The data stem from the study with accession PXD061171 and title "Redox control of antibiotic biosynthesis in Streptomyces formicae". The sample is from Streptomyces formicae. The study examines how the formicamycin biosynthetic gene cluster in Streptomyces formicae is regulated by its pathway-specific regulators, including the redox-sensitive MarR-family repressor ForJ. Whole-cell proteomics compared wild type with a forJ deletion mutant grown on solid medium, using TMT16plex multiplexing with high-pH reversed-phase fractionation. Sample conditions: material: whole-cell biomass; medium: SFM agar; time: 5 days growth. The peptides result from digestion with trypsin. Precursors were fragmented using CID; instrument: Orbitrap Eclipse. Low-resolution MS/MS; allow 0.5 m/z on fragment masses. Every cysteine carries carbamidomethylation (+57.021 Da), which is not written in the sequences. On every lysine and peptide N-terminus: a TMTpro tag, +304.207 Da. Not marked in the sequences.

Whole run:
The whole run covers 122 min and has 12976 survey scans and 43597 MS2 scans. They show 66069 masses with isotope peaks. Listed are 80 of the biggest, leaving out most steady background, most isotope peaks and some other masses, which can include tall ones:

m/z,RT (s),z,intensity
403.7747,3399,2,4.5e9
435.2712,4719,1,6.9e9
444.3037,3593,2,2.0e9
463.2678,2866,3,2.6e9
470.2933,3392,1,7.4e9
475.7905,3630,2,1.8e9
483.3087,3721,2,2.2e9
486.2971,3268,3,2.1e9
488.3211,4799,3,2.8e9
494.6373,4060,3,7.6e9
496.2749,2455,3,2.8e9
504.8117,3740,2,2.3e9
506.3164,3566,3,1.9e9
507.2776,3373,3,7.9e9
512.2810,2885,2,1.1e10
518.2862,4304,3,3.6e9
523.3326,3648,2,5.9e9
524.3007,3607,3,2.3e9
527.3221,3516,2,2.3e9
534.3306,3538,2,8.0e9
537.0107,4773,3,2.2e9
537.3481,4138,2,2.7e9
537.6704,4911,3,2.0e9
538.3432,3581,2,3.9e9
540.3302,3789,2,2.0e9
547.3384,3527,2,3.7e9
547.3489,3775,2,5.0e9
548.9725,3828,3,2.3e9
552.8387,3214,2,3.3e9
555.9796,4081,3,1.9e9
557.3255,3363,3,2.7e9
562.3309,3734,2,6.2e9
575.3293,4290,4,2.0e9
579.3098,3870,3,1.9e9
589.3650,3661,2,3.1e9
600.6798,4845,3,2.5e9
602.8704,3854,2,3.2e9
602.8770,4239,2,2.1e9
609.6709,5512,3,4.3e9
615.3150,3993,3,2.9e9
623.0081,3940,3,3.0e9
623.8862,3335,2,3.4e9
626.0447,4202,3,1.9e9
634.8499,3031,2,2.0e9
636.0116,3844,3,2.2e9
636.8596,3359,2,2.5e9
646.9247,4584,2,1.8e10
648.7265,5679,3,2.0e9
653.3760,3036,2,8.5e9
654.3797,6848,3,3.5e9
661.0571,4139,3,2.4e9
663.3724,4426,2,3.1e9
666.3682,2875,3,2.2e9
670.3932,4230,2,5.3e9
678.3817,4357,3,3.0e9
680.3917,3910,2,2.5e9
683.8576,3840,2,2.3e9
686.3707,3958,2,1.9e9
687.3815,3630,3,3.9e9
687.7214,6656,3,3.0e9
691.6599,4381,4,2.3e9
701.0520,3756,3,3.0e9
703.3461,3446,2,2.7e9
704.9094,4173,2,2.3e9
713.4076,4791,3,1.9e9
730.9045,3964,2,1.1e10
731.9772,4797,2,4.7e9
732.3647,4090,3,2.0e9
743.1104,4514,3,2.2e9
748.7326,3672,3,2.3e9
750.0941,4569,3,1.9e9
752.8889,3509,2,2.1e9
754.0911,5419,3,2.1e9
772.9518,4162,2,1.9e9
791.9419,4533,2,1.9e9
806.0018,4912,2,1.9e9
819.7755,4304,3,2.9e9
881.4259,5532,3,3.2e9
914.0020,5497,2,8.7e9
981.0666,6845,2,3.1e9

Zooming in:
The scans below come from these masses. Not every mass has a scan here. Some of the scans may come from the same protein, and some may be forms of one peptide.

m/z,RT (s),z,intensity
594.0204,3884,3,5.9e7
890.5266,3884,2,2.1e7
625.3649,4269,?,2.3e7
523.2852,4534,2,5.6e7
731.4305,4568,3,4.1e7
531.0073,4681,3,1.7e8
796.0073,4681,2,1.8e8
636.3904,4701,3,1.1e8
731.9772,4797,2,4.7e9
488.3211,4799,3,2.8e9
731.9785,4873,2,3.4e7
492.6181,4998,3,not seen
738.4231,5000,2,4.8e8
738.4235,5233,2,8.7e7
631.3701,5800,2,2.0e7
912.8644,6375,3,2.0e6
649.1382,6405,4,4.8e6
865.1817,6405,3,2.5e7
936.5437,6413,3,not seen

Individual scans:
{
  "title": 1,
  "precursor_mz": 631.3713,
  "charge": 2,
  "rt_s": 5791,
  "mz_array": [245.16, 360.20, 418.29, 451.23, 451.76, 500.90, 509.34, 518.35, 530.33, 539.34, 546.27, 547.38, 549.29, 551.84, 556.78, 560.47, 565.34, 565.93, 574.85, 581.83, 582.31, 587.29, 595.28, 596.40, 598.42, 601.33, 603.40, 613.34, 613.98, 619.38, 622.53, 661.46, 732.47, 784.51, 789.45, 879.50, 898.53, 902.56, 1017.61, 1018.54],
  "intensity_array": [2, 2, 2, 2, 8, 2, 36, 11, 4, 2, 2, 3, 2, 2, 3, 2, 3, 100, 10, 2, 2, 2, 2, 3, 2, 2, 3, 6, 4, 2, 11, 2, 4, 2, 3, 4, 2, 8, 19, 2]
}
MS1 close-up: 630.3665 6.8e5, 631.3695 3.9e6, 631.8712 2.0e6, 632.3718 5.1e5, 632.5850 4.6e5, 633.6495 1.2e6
Peak assignments: y5 530.33, b2 547.38, b3 661.46, b4 732.47, b5 789.45, b6 902.56, b7 1017.61, parent-H2O++ 622.53, b7 M+1 1018.54
Leading candidate: LENAGLDLL
Confidence in the match: almost certain, 99%
Lower-ranked matches: none
From: Chaperonin GroEL (groEL, A0A291QB28)

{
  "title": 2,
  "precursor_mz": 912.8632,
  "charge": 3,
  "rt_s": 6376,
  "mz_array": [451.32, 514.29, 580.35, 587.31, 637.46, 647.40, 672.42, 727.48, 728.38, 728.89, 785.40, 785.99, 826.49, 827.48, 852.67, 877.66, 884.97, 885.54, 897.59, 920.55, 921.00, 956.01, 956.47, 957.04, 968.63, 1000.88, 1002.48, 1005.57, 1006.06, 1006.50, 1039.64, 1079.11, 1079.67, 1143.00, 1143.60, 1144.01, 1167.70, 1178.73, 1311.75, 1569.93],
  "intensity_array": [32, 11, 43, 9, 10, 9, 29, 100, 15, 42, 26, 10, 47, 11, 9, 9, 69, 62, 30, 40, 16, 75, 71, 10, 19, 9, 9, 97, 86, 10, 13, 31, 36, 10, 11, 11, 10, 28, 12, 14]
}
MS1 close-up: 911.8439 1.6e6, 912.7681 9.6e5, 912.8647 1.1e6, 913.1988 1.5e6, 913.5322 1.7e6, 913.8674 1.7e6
Peak assignments: y1 451.32, y2 580.35, y3 727.48, y4 826.49, y5 897.59, y6 968.63, y7 1039.64, y8 1167.70, b7 1002.48, b10++ 587.31, b12++ 672.42, b13++ 728.89, b14 1569.93, b14++ 785.40, b16++ 884.97, b17++ 920.55, b18++ 956.01, b19++ 1005.57, b20++ 1079.11, b21++ 1144.01, y3 M+1 728.38, y4 M+1 827.48
Leading candidate: VEEGIVAGGGVALIQAAAVFEK
Confidence in the match: highly likely, 90%
Lower-ranked matches: none
From: Chaperonin GroEL (groEL, A0A291QB28)

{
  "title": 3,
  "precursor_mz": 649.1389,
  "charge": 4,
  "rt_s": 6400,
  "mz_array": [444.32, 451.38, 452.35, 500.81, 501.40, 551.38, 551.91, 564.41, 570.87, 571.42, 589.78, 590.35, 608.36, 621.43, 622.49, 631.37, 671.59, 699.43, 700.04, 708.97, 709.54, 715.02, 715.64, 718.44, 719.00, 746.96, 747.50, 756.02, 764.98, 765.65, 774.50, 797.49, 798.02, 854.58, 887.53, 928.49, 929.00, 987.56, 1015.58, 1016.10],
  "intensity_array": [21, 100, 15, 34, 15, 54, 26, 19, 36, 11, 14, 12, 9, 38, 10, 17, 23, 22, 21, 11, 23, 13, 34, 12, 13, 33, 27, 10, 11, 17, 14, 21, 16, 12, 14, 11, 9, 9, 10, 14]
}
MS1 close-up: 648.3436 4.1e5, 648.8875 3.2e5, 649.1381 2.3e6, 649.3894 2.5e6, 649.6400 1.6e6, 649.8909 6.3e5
Peak assignments: y1 451.38, y2 564.41, y3 621.43, y11++ 718.44, y12++ 746.96, y13++ 797.49, b3 590.35, b5 774.50, b6 887.53, b7++ 500.81, b8++ 551.38, b10++ 608.36, b13++ 764.98, b18++ 1015.58, b12-H2O++ 699.43, b13-H2O++ 756.02, b16-H2O++ 928.49, y1 M+1 452.35, y3 M+1 622.49
Leading candidate: LGDIAILTGGTVISEEVGLK
Confidence in the match: almost certain, 99%
Lower-ranked matches: none
From: Chaperonin GroEL (groEL, A0A291QB28)

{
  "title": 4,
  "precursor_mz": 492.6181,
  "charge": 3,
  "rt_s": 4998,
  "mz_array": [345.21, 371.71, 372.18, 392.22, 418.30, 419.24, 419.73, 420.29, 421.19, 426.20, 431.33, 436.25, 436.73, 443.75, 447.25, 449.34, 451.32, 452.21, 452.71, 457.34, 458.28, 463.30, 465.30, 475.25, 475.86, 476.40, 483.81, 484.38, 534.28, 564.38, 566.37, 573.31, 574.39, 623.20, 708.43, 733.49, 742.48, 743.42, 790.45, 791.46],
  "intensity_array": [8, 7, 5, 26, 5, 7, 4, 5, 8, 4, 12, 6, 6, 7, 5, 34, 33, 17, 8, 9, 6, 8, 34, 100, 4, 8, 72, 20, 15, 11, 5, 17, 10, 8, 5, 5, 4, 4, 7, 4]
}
Peak assignments: y3 345.21, y5 573.31, y7++ 372.18, y9++ 465.30, b1 418.30, b4 733.49, b5 790.45, b6++ 452.71, b8++ 566.37, b9++ 623.20, b5 M+1 791.46
Leading candidate: LEN[Deamidated]AGLDLLGR
Confidence in the match: highly likely, 85%
Lower-ranked matches: anything else (less likely, 15%)
From: Chaperonin GroEL (groEL, A0A291QB28)

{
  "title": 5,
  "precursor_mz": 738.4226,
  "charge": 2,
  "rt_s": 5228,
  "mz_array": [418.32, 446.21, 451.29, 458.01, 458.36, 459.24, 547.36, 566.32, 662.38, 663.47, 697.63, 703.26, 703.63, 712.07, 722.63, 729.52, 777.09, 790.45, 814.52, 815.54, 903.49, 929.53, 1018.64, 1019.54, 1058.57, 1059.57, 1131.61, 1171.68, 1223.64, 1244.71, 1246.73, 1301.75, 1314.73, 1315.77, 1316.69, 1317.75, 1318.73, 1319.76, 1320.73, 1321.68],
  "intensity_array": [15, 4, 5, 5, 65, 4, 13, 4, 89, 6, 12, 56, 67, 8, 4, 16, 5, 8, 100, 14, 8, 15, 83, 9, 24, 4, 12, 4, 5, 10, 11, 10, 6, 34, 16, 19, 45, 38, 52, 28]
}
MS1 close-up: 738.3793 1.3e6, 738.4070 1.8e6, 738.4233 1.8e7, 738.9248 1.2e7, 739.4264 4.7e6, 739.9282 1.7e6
Peak assignments: y4 458.36, y8 814.52, y9 929.53, y10 1058.57, b1 418.32, b2 547.36, b3 662.38, b5 790.45, b6 903.49, b7 1018.64, b8 1131.61, b9 1244.71, b10 1301.75, parent-H2O++ 729.52, y4 M+1 459.24, b3 M+1 663.47, y8 M+1 815.54, b7 M+1 1019.54, y10 M+1 1059.57
Leading candidate: LEN[Deamidated]AGLDLLGR
Confidence in the match: almost certain, 99%
Lower-ranked matches: none
From: Chaperonin GroEL (groEL, A0A291QB28)

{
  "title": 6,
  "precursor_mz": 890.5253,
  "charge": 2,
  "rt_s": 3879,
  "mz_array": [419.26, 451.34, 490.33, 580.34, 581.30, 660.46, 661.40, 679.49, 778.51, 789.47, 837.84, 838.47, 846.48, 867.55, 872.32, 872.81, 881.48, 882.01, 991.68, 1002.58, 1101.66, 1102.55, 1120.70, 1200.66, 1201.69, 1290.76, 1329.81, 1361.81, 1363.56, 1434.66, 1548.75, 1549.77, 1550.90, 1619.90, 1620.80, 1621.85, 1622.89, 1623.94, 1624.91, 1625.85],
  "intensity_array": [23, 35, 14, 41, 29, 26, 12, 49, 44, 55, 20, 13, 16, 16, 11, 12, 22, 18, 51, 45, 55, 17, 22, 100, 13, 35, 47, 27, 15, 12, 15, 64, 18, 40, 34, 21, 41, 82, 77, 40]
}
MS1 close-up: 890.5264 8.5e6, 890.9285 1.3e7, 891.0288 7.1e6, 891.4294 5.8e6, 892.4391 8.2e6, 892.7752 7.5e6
Peak assignments: y1 451.34, y2 580.34, y3 679.49, y4 778.51, y7 991.68, y8 1120.70, y10 1290.76, y11 1361.81, b1 419.26, b2 490.33, b4 660.46, b5 789.47, b6 846.48, b8 1002.58, b9 1101.66, b10 1200.66, b11 1329.81, parent-H2O++ 881.48, b9 M+1 1102.55, b10 M+1 1201.69
Leading candidate: NAGLEGGVVVEK
Confidence in the match: almost certain, 99%
Lower-ranked matches: none
From: Chaperonin GroEL (groEL, A0A291QB28)

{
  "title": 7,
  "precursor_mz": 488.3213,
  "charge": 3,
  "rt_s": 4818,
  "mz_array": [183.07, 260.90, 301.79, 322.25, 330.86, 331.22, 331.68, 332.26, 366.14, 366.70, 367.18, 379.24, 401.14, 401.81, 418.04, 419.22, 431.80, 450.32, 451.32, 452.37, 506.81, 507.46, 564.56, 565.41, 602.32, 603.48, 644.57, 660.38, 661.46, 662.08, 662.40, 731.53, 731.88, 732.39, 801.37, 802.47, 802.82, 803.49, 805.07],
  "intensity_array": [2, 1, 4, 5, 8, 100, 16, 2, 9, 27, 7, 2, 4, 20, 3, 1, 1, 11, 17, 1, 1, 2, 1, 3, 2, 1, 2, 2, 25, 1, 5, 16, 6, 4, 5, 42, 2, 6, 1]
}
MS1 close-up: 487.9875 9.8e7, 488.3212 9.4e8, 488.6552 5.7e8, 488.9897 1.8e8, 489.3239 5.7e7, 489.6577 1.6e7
Peak assignments: y1 451.32, y3 661.46, y3++ 331.22, b4 731.53, b4++ 366.14, b5 802.47, b5++ 401.81, b6++ 450.32, y1 M+1 452.37
Leading candidate: LALEAPLK
Confidence in the match: almost certain, 99%
Lower-ranked matches: none
From: Chaperonin GroEL (groEL, A0A291QB28)

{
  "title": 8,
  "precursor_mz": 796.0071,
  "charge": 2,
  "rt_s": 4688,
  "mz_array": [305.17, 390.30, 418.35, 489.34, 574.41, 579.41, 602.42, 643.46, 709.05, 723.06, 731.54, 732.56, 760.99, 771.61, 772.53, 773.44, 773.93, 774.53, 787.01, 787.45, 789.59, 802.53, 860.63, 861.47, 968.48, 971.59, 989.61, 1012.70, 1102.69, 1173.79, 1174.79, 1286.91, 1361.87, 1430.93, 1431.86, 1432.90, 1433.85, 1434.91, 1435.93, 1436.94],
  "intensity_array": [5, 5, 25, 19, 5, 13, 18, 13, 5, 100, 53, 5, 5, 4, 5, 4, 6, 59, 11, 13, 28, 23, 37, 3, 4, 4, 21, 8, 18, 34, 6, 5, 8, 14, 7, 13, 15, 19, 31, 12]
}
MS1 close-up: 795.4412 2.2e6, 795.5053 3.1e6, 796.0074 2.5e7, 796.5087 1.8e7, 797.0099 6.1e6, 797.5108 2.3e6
Relative to scan 7, this peptide measures about 128.06 Da heavier. Recurring here: that scan's b4 and b5. Moved by the same mass: scan 7's y1 to 579.41 (y2 here), y3 to 789.59 (y4 here).
Peak assignments: y2 579.41, y4 789.59, y5 860.63, y6 989.61, y7 1102.69, y8 1173.79, b1 418.35, b2 489.34, b3 602.42, b4 731.54, b5 802.53, b7 1012.70, b8++ 723.06, y4-H2O 771.61, y4-NH3 772.53, y6-H2O 971.59, a1 390.30, a3 574.41, a5 774.53, parent-H2O++ 787.01, b4 M+1 732.56, y5 M+1 861.47, y8 M+1 1174.79
Leading candidate: LALEAPLKQ
Confidence in the match: almost certain, 99%
Lower-ranked matches: none
From: Chaperonin GroEL (groEL, A0A291QB28)

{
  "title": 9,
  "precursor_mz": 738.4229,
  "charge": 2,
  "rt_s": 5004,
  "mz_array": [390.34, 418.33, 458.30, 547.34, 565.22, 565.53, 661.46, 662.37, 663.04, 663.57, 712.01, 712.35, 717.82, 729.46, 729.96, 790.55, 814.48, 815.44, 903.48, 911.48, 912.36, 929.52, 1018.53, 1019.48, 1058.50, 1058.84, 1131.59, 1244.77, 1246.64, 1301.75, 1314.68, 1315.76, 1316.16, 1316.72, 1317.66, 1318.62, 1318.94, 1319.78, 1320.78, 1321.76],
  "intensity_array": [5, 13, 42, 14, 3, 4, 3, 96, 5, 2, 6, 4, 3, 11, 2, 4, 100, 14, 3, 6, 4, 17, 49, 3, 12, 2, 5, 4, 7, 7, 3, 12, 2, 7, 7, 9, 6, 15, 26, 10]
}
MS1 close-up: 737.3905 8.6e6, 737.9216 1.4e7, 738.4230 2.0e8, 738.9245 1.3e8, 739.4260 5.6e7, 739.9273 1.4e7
Same precursor as scan 5, but 4 min earlier. The peaks in common include scan 5's b7, b8, b9, b10, y4, y8, y9 and y10.
Peak assignments: y4 458.30, y8 814.48, y9 929.52, y10 1058.50, b1 418.33, b2 547.34, b3 662.37, b5 790.55, b6 903.48, b7 1018.53, b8 1131.59, b9 1244.77, b10 1301.75, y9-H2O 911.48, a1 390.34, parent-H2O++ 729.46, y8 M+1 815.44, y9-H2O M+1 912.36, b7 M+1 1019.48
Leading candidate: LEN[Deamidated]AGLDLLGR
Confidence in the match: almost certain, 98%
Lower-ranked matches: none
From: Chaperonin GroEL (groEL, A0A291QB28)

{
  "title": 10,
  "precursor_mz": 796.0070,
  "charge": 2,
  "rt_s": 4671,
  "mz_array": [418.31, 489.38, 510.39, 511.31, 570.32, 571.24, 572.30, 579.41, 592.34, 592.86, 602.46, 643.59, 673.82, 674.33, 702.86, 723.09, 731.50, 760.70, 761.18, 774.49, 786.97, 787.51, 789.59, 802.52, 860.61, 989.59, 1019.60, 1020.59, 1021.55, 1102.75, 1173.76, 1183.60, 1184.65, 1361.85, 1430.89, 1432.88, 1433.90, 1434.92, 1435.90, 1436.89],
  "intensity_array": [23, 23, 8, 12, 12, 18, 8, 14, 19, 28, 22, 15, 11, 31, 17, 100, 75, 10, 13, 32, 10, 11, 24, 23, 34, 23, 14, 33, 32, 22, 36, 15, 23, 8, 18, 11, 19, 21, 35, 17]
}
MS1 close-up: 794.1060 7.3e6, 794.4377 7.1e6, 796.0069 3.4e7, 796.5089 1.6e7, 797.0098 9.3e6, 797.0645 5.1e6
Same precursor as scan 8 and at about the same time. The peaks in common include that scan's b5, b8++, y2, y4, y5, y6, y7 and y8.
Peak assignments: y2 579.41, y4 789.59, y5 860.61, y6 989.59, y7 1102.75, y8 1173.76, b1 418.31, b2 489.38, b3 602.46, b4 731.50, b5 802.52, b8++ 723.09, parent-H2O++ 786.97
Leading candidate: LALEAPLKQ
Confidence in the match: almost certain, 99%
Lower-ranked matches: none
From: Chaperonin GroEL (groEL, A0A291QB28)

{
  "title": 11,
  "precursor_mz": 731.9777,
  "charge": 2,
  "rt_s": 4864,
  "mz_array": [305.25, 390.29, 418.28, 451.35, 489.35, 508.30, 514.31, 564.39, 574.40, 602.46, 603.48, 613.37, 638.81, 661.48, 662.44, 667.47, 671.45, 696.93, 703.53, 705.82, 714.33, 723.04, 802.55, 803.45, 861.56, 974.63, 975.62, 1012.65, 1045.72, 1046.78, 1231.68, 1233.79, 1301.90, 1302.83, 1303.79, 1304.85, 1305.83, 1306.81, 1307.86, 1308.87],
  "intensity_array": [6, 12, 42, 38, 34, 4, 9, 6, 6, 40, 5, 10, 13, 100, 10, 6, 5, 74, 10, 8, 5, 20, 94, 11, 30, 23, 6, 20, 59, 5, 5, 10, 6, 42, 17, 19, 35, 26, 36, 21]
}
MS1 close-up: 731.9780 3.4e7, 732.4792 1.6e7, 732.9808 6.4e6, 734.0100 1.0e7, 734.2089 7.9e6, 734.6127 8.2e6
Same neutral mass as scan 7, at another charge. The peaks in common include that scan's b5, y1 and y3.
Peak assignments: y1 451.35, y2 564.39, y3 661.48, y5 861.56, y6 974.63, y7 1045.72, b1 418.28, b2 489.35, b3 602.46, b5 802.55, b7 1012.65, y7-H2O++ 514.31, a1 390.29, a3 574.40, a4 703.53, parent-H2O++ 723.04, b3 M+1 603.48, y3 M+1 662.44, b5 M+1 803.45, y6 M+1 975.62, y7 M+1 1046.78
Leading candidate: LALEAPLK
Confidence in the match: almost certain, 99%
Lower-ranked matches: none
From: Chaperonin GroEL (groEL, A0A291QB28)

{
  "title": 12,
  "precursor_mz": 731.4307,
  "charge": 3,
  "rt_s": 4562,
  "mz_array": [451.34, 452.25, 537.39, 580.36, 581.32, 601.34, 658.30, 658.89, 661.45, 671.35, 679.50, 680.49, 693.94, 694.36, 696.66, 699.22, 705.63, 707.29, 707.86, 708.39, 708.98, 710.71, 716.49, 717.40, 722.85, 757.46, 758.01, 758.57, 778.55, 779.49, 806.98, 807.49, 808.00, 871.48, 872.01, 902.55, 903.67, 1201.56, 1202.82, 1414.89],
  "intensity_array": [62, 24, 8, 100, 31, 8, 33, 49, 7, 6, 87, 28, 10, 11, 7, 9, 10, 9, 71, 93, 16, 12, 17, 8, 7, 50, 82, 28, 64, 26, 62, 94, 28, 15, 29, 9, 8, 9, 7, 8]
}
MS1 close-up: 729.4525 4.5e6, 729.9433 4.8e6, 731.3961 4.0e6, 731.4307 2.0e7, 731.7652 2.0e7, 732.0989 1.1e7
Relative to scan 6, this peptide measures about 412.23 Da heavier. Shared peaks include scan 6's y1, y2, y3 and y4. Shifted by that mass: scan 6's b2 to 902.55 (b6 here), b5 to 1201.56 (b9 here), b8 to 1414.89 (b12 here).
Peak assignments: y1 451.34, y2 580.36, y3 679.50, y4 778.55, b4 716.49, b6 902.55, b9 1201.56, b9++ 601.34, b11++ 658.30, b12 1414.89, b12++ 708.39, b13++ 757.46, b14++ 806.98, y3-H2O 661.45, b15++ or y15-H2O++ 871.48, y1 M+1 452.25, y2 M+1 581.32, y3 M+1 680.49, b4 M+1 717.40, y4 M+1 779.49
Leading candidate: QIAVN[Deamidated]AGLEGGVVVEK
Confidence in the match: more likely than not, 70%
Lower-ranked matches: Q[Deamidated]IAVNAGLEGGVVVEK (less likely, 15%); anything else (less likely, 15%)
From: Chaperonin GroEL (groEL, A0A291QB28)

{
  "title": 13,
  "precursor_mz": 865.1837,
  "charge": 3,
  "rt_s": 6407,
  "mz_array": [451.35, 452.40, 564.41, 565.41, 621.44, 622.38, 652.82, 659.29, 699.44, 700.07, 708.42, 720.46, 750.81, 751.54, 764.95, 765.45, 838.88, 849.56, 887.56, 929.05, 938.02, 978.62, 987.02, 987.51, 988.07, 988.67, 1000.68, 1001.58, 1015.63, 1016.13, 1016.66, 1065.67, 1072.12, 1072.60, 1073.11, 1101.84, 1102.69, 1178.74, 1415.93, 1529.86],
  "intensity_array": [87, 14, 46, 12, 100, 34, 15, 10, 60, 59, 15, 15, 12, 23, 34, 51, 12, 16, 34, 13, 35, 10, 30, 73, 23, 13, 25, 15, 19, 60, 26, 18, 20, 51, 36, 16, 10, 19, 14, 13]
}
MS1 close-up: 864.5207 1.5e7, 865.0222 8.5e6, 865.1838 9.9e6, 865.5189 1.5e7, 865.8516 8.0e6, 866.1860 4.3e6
Same neutral mass as scan 3, in a different charge state and at about the same time. Shared peaks include that scan's b6, b13++, b18++, y1, y2 and y3.
Peak assignments: y1 451.35, y2 564.41, y3 621.44, y4 720.46, y5 849.56, y6 978.62, y7 1065.67, y8 1178.74, b6 887.56, b7 1000.68, b8 1101.84, b11++ 659.29, b12 1415.93, b12++ 708.42, b13++ 765.45, b16++ 938.02, b17++ 987.51, b18++ 1015.63, b19++ 1072.60, b12-H2O++ 699.44, y1 M+1 452.40, y2 M+1 565.41, y3 M+1 622.38, b7 M+1 1001.58, b8 M+1 1102.69
Leading candidate: LGDIAILTGGTVISEEVGLK
Confidence in the match: almost certain, 99%
Lower-ranked matches: none
From: Chaperonin GroEL (groEL, A0A291QB28)

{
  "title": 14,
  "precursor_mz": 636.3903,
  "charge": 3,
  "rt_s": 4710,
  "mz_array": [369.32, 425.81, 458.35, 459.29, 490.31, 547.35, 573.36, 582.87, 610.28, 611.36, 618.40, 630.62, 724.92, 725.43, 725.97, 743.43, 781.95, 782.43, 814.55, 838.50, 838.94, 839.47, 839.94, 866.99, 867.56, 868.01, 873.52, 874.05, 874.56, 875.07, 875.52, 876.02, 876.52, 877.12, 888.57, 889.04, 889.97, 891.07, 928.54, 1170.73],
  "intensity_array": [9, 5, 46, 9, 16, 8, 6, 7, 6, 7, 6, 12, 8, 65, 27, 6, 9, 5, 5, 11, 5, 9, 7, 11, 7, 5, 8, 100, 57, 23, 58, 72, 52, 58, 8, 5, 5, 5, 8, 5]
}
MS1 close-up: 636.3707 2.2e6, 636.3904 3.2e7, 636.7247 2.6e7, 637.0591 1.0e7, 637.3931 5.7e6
Compared with scan 4, the neutral mass is about 431.32 Da heavier. Shared peaks include scan 4's y5. Shifted by that mass, divided by the ion's charge: that scan's b8++ to 781.95 (b9++ here), b9++ to 838.50 (b10++ here).
Peak assignments: y4 458.35, y5 573.36, y7 743.43, y8 814.55, y9 928.54, y11 1170.73, b1++ 369.32, b2++ 425.81, b3++ 490.31, b4++ 547.35, b5++ 582.87, b6++ 611.36, b8++ 725.43, b9++ 781.95, b10++ 838.50, b11++ 866.99, parent-H2O+++ 630.62, y4 M+1 459.29
Leading candidate: KLENAGLDLLGR
Confidence in the match: almost certain, 99%
Lower-ranked matches: none
From: Chaperonin GroEL (groEL, A0A291QB28)

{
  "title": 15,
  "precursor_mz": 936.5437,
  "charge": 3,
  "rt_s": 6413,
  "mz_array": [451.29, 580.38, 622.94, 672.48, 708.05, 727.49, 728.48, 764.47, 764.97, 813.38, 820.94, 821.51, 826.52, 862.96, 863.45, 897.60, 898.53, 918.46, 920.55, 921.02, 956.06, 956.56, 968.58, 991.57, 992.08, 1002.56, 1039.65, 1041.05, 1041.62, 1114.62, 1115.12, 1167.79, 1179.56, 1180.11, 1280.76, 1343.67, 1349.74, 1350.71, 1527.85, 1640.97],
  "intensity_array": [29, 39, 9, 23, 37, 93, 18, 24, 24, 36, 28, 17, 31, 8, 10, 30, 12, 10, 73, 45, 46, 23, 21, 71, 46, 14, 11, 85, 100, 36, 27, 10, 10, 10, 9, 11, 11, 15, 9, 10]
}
Against scan 2, this peptide measures about 71.04 Da heavier. Recurring here: that scan's y1, y2, y3, y4, y5, y6 and y7. Shifted by that mass, divided by the ion's charge: that scan's b10++ to 622.94 (b11++ here), b12++ to 708.05 (b13++ here), b13++ to 764.47 (b14++ here), b14 to 1640.97 (b15 here), b14++ to 820.94 (b15++ here).
Peak assignments: y1 451.29, y2 580.38, y3 727.49, y4 826.52, y5 897.60, y6 968.58, y7 1039.65, y9 1280.76, b7 1002.56, b11++ 622.94, b12 1343.67, b12++ 672.48, b13++ 708.05, b14 1527.85, b14++ 764.47, b15 1640.97, b15++ 820.94, b17++ 920.55, b18++ 956.06, b19++ 991.57, b20++ 1041.05, b21++ 1114.62, b22++ 1179.56, y3 M+1 728.48, y5 M+1 898.53
Leading candidate: AVEEGIVAGGGVALIQAAAVFEK
Confidence in the match: almost certain, 99%
Lower-ranked matches: none
From: Chaperonin GroEL (groEL, A0A291QB28)

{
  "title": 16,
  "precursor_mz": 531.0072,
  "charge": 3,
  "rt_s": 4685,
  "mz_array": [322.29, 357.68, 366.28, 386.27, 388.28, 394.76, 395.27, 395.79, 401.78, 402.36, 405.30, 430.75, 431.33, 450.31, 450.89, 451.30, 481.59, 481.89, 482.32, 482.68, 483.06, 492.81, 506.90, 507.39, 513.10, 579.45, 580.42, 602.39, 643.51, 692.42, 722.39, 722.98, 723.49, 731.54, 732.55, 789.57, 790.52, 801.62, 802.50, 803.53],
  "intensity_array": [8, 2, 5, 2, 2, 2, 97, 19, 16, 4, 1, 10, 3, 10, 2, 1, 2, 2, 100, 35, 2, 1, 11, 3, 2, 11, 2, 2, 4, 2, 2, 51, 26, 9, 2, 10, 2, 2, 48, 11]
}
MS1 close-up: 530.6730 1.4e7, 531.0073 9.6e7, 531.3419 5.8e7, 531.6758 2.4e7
The same neutral mass as scan 8, in a different charge state and at about the same time. The peaks in common include that scan's b4, b5, b8++, y2 and y4.
Peak assignments: y2 579.45, y4 789.57, y4++ 395.27, y5++ 430.75, b4 731.54, b4++ 366.28, b5 802.50, b5++ 401.78, b6++ 450.31, b7++ 506.90, b8++ 722.98, y2 M+1 580.42, b4 M+1 732.55, y4 M+1 790.52, b5 M+1 803.53
Leading candidate: LALEAPLKQ
Confidence in the match: almost certain, 99%
Lower-ranked matches: none
From: Chaperonin GroEL (groEL, A0A291QB28)

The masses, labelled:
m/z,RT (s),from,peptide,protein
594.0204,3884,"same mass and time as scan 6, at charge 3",NAGLEGGVVVEK,groEL
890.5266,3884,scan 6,NAGLEGGVVVEK,groEL
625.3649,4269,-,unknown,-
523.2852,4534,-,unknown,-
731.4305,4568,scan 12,QIAVN[Deamidated]AGLEGGVVVEK (site uncertain),groEL
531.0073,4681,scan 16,LALEAPLKQ,groEL
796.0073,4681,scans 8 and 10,LALEAPLKQ,groEL
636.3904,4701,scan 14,KLENAGLDLLGR,groEL
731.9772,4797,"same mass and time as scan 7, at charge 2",LALEAPLK,groEL
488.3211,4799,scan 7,LALEAPLK,groEL
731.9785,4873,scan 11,LALEAPLK,groEL
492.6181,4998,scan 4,LEN[Deamidated]AGLDLLGR,groEL
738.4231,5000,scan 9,LEN[Deamidated]AGLDLLGR,groEL
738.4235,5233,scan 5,LEN[Deamidated]AGLDLLGR,groEL
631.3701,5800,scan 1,LENAGLDLL,groEL
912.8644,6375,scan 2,VEEGIVAGGGVALIQAAAVFEK,groEL
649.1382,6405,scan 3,LGDIAILTGGTVISEEVGLK,groEL
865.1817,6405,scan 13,LGDIAILTGGTVISEEVGLK,groEL
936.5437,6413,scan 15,AVEEGIVAGGGVALIQAAAVFEK,groEL

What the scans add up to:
- Scans 1, 2, 3, 4, 5, 6, 7, 8, 9, 10, 11, 12, 13, 14, 15 and 16: 10 peptides of Chaperonin GroEL (groEL, A0A291QB28). These scans cover residues 287-317, 404-426 and 442-465 of its 541 residues.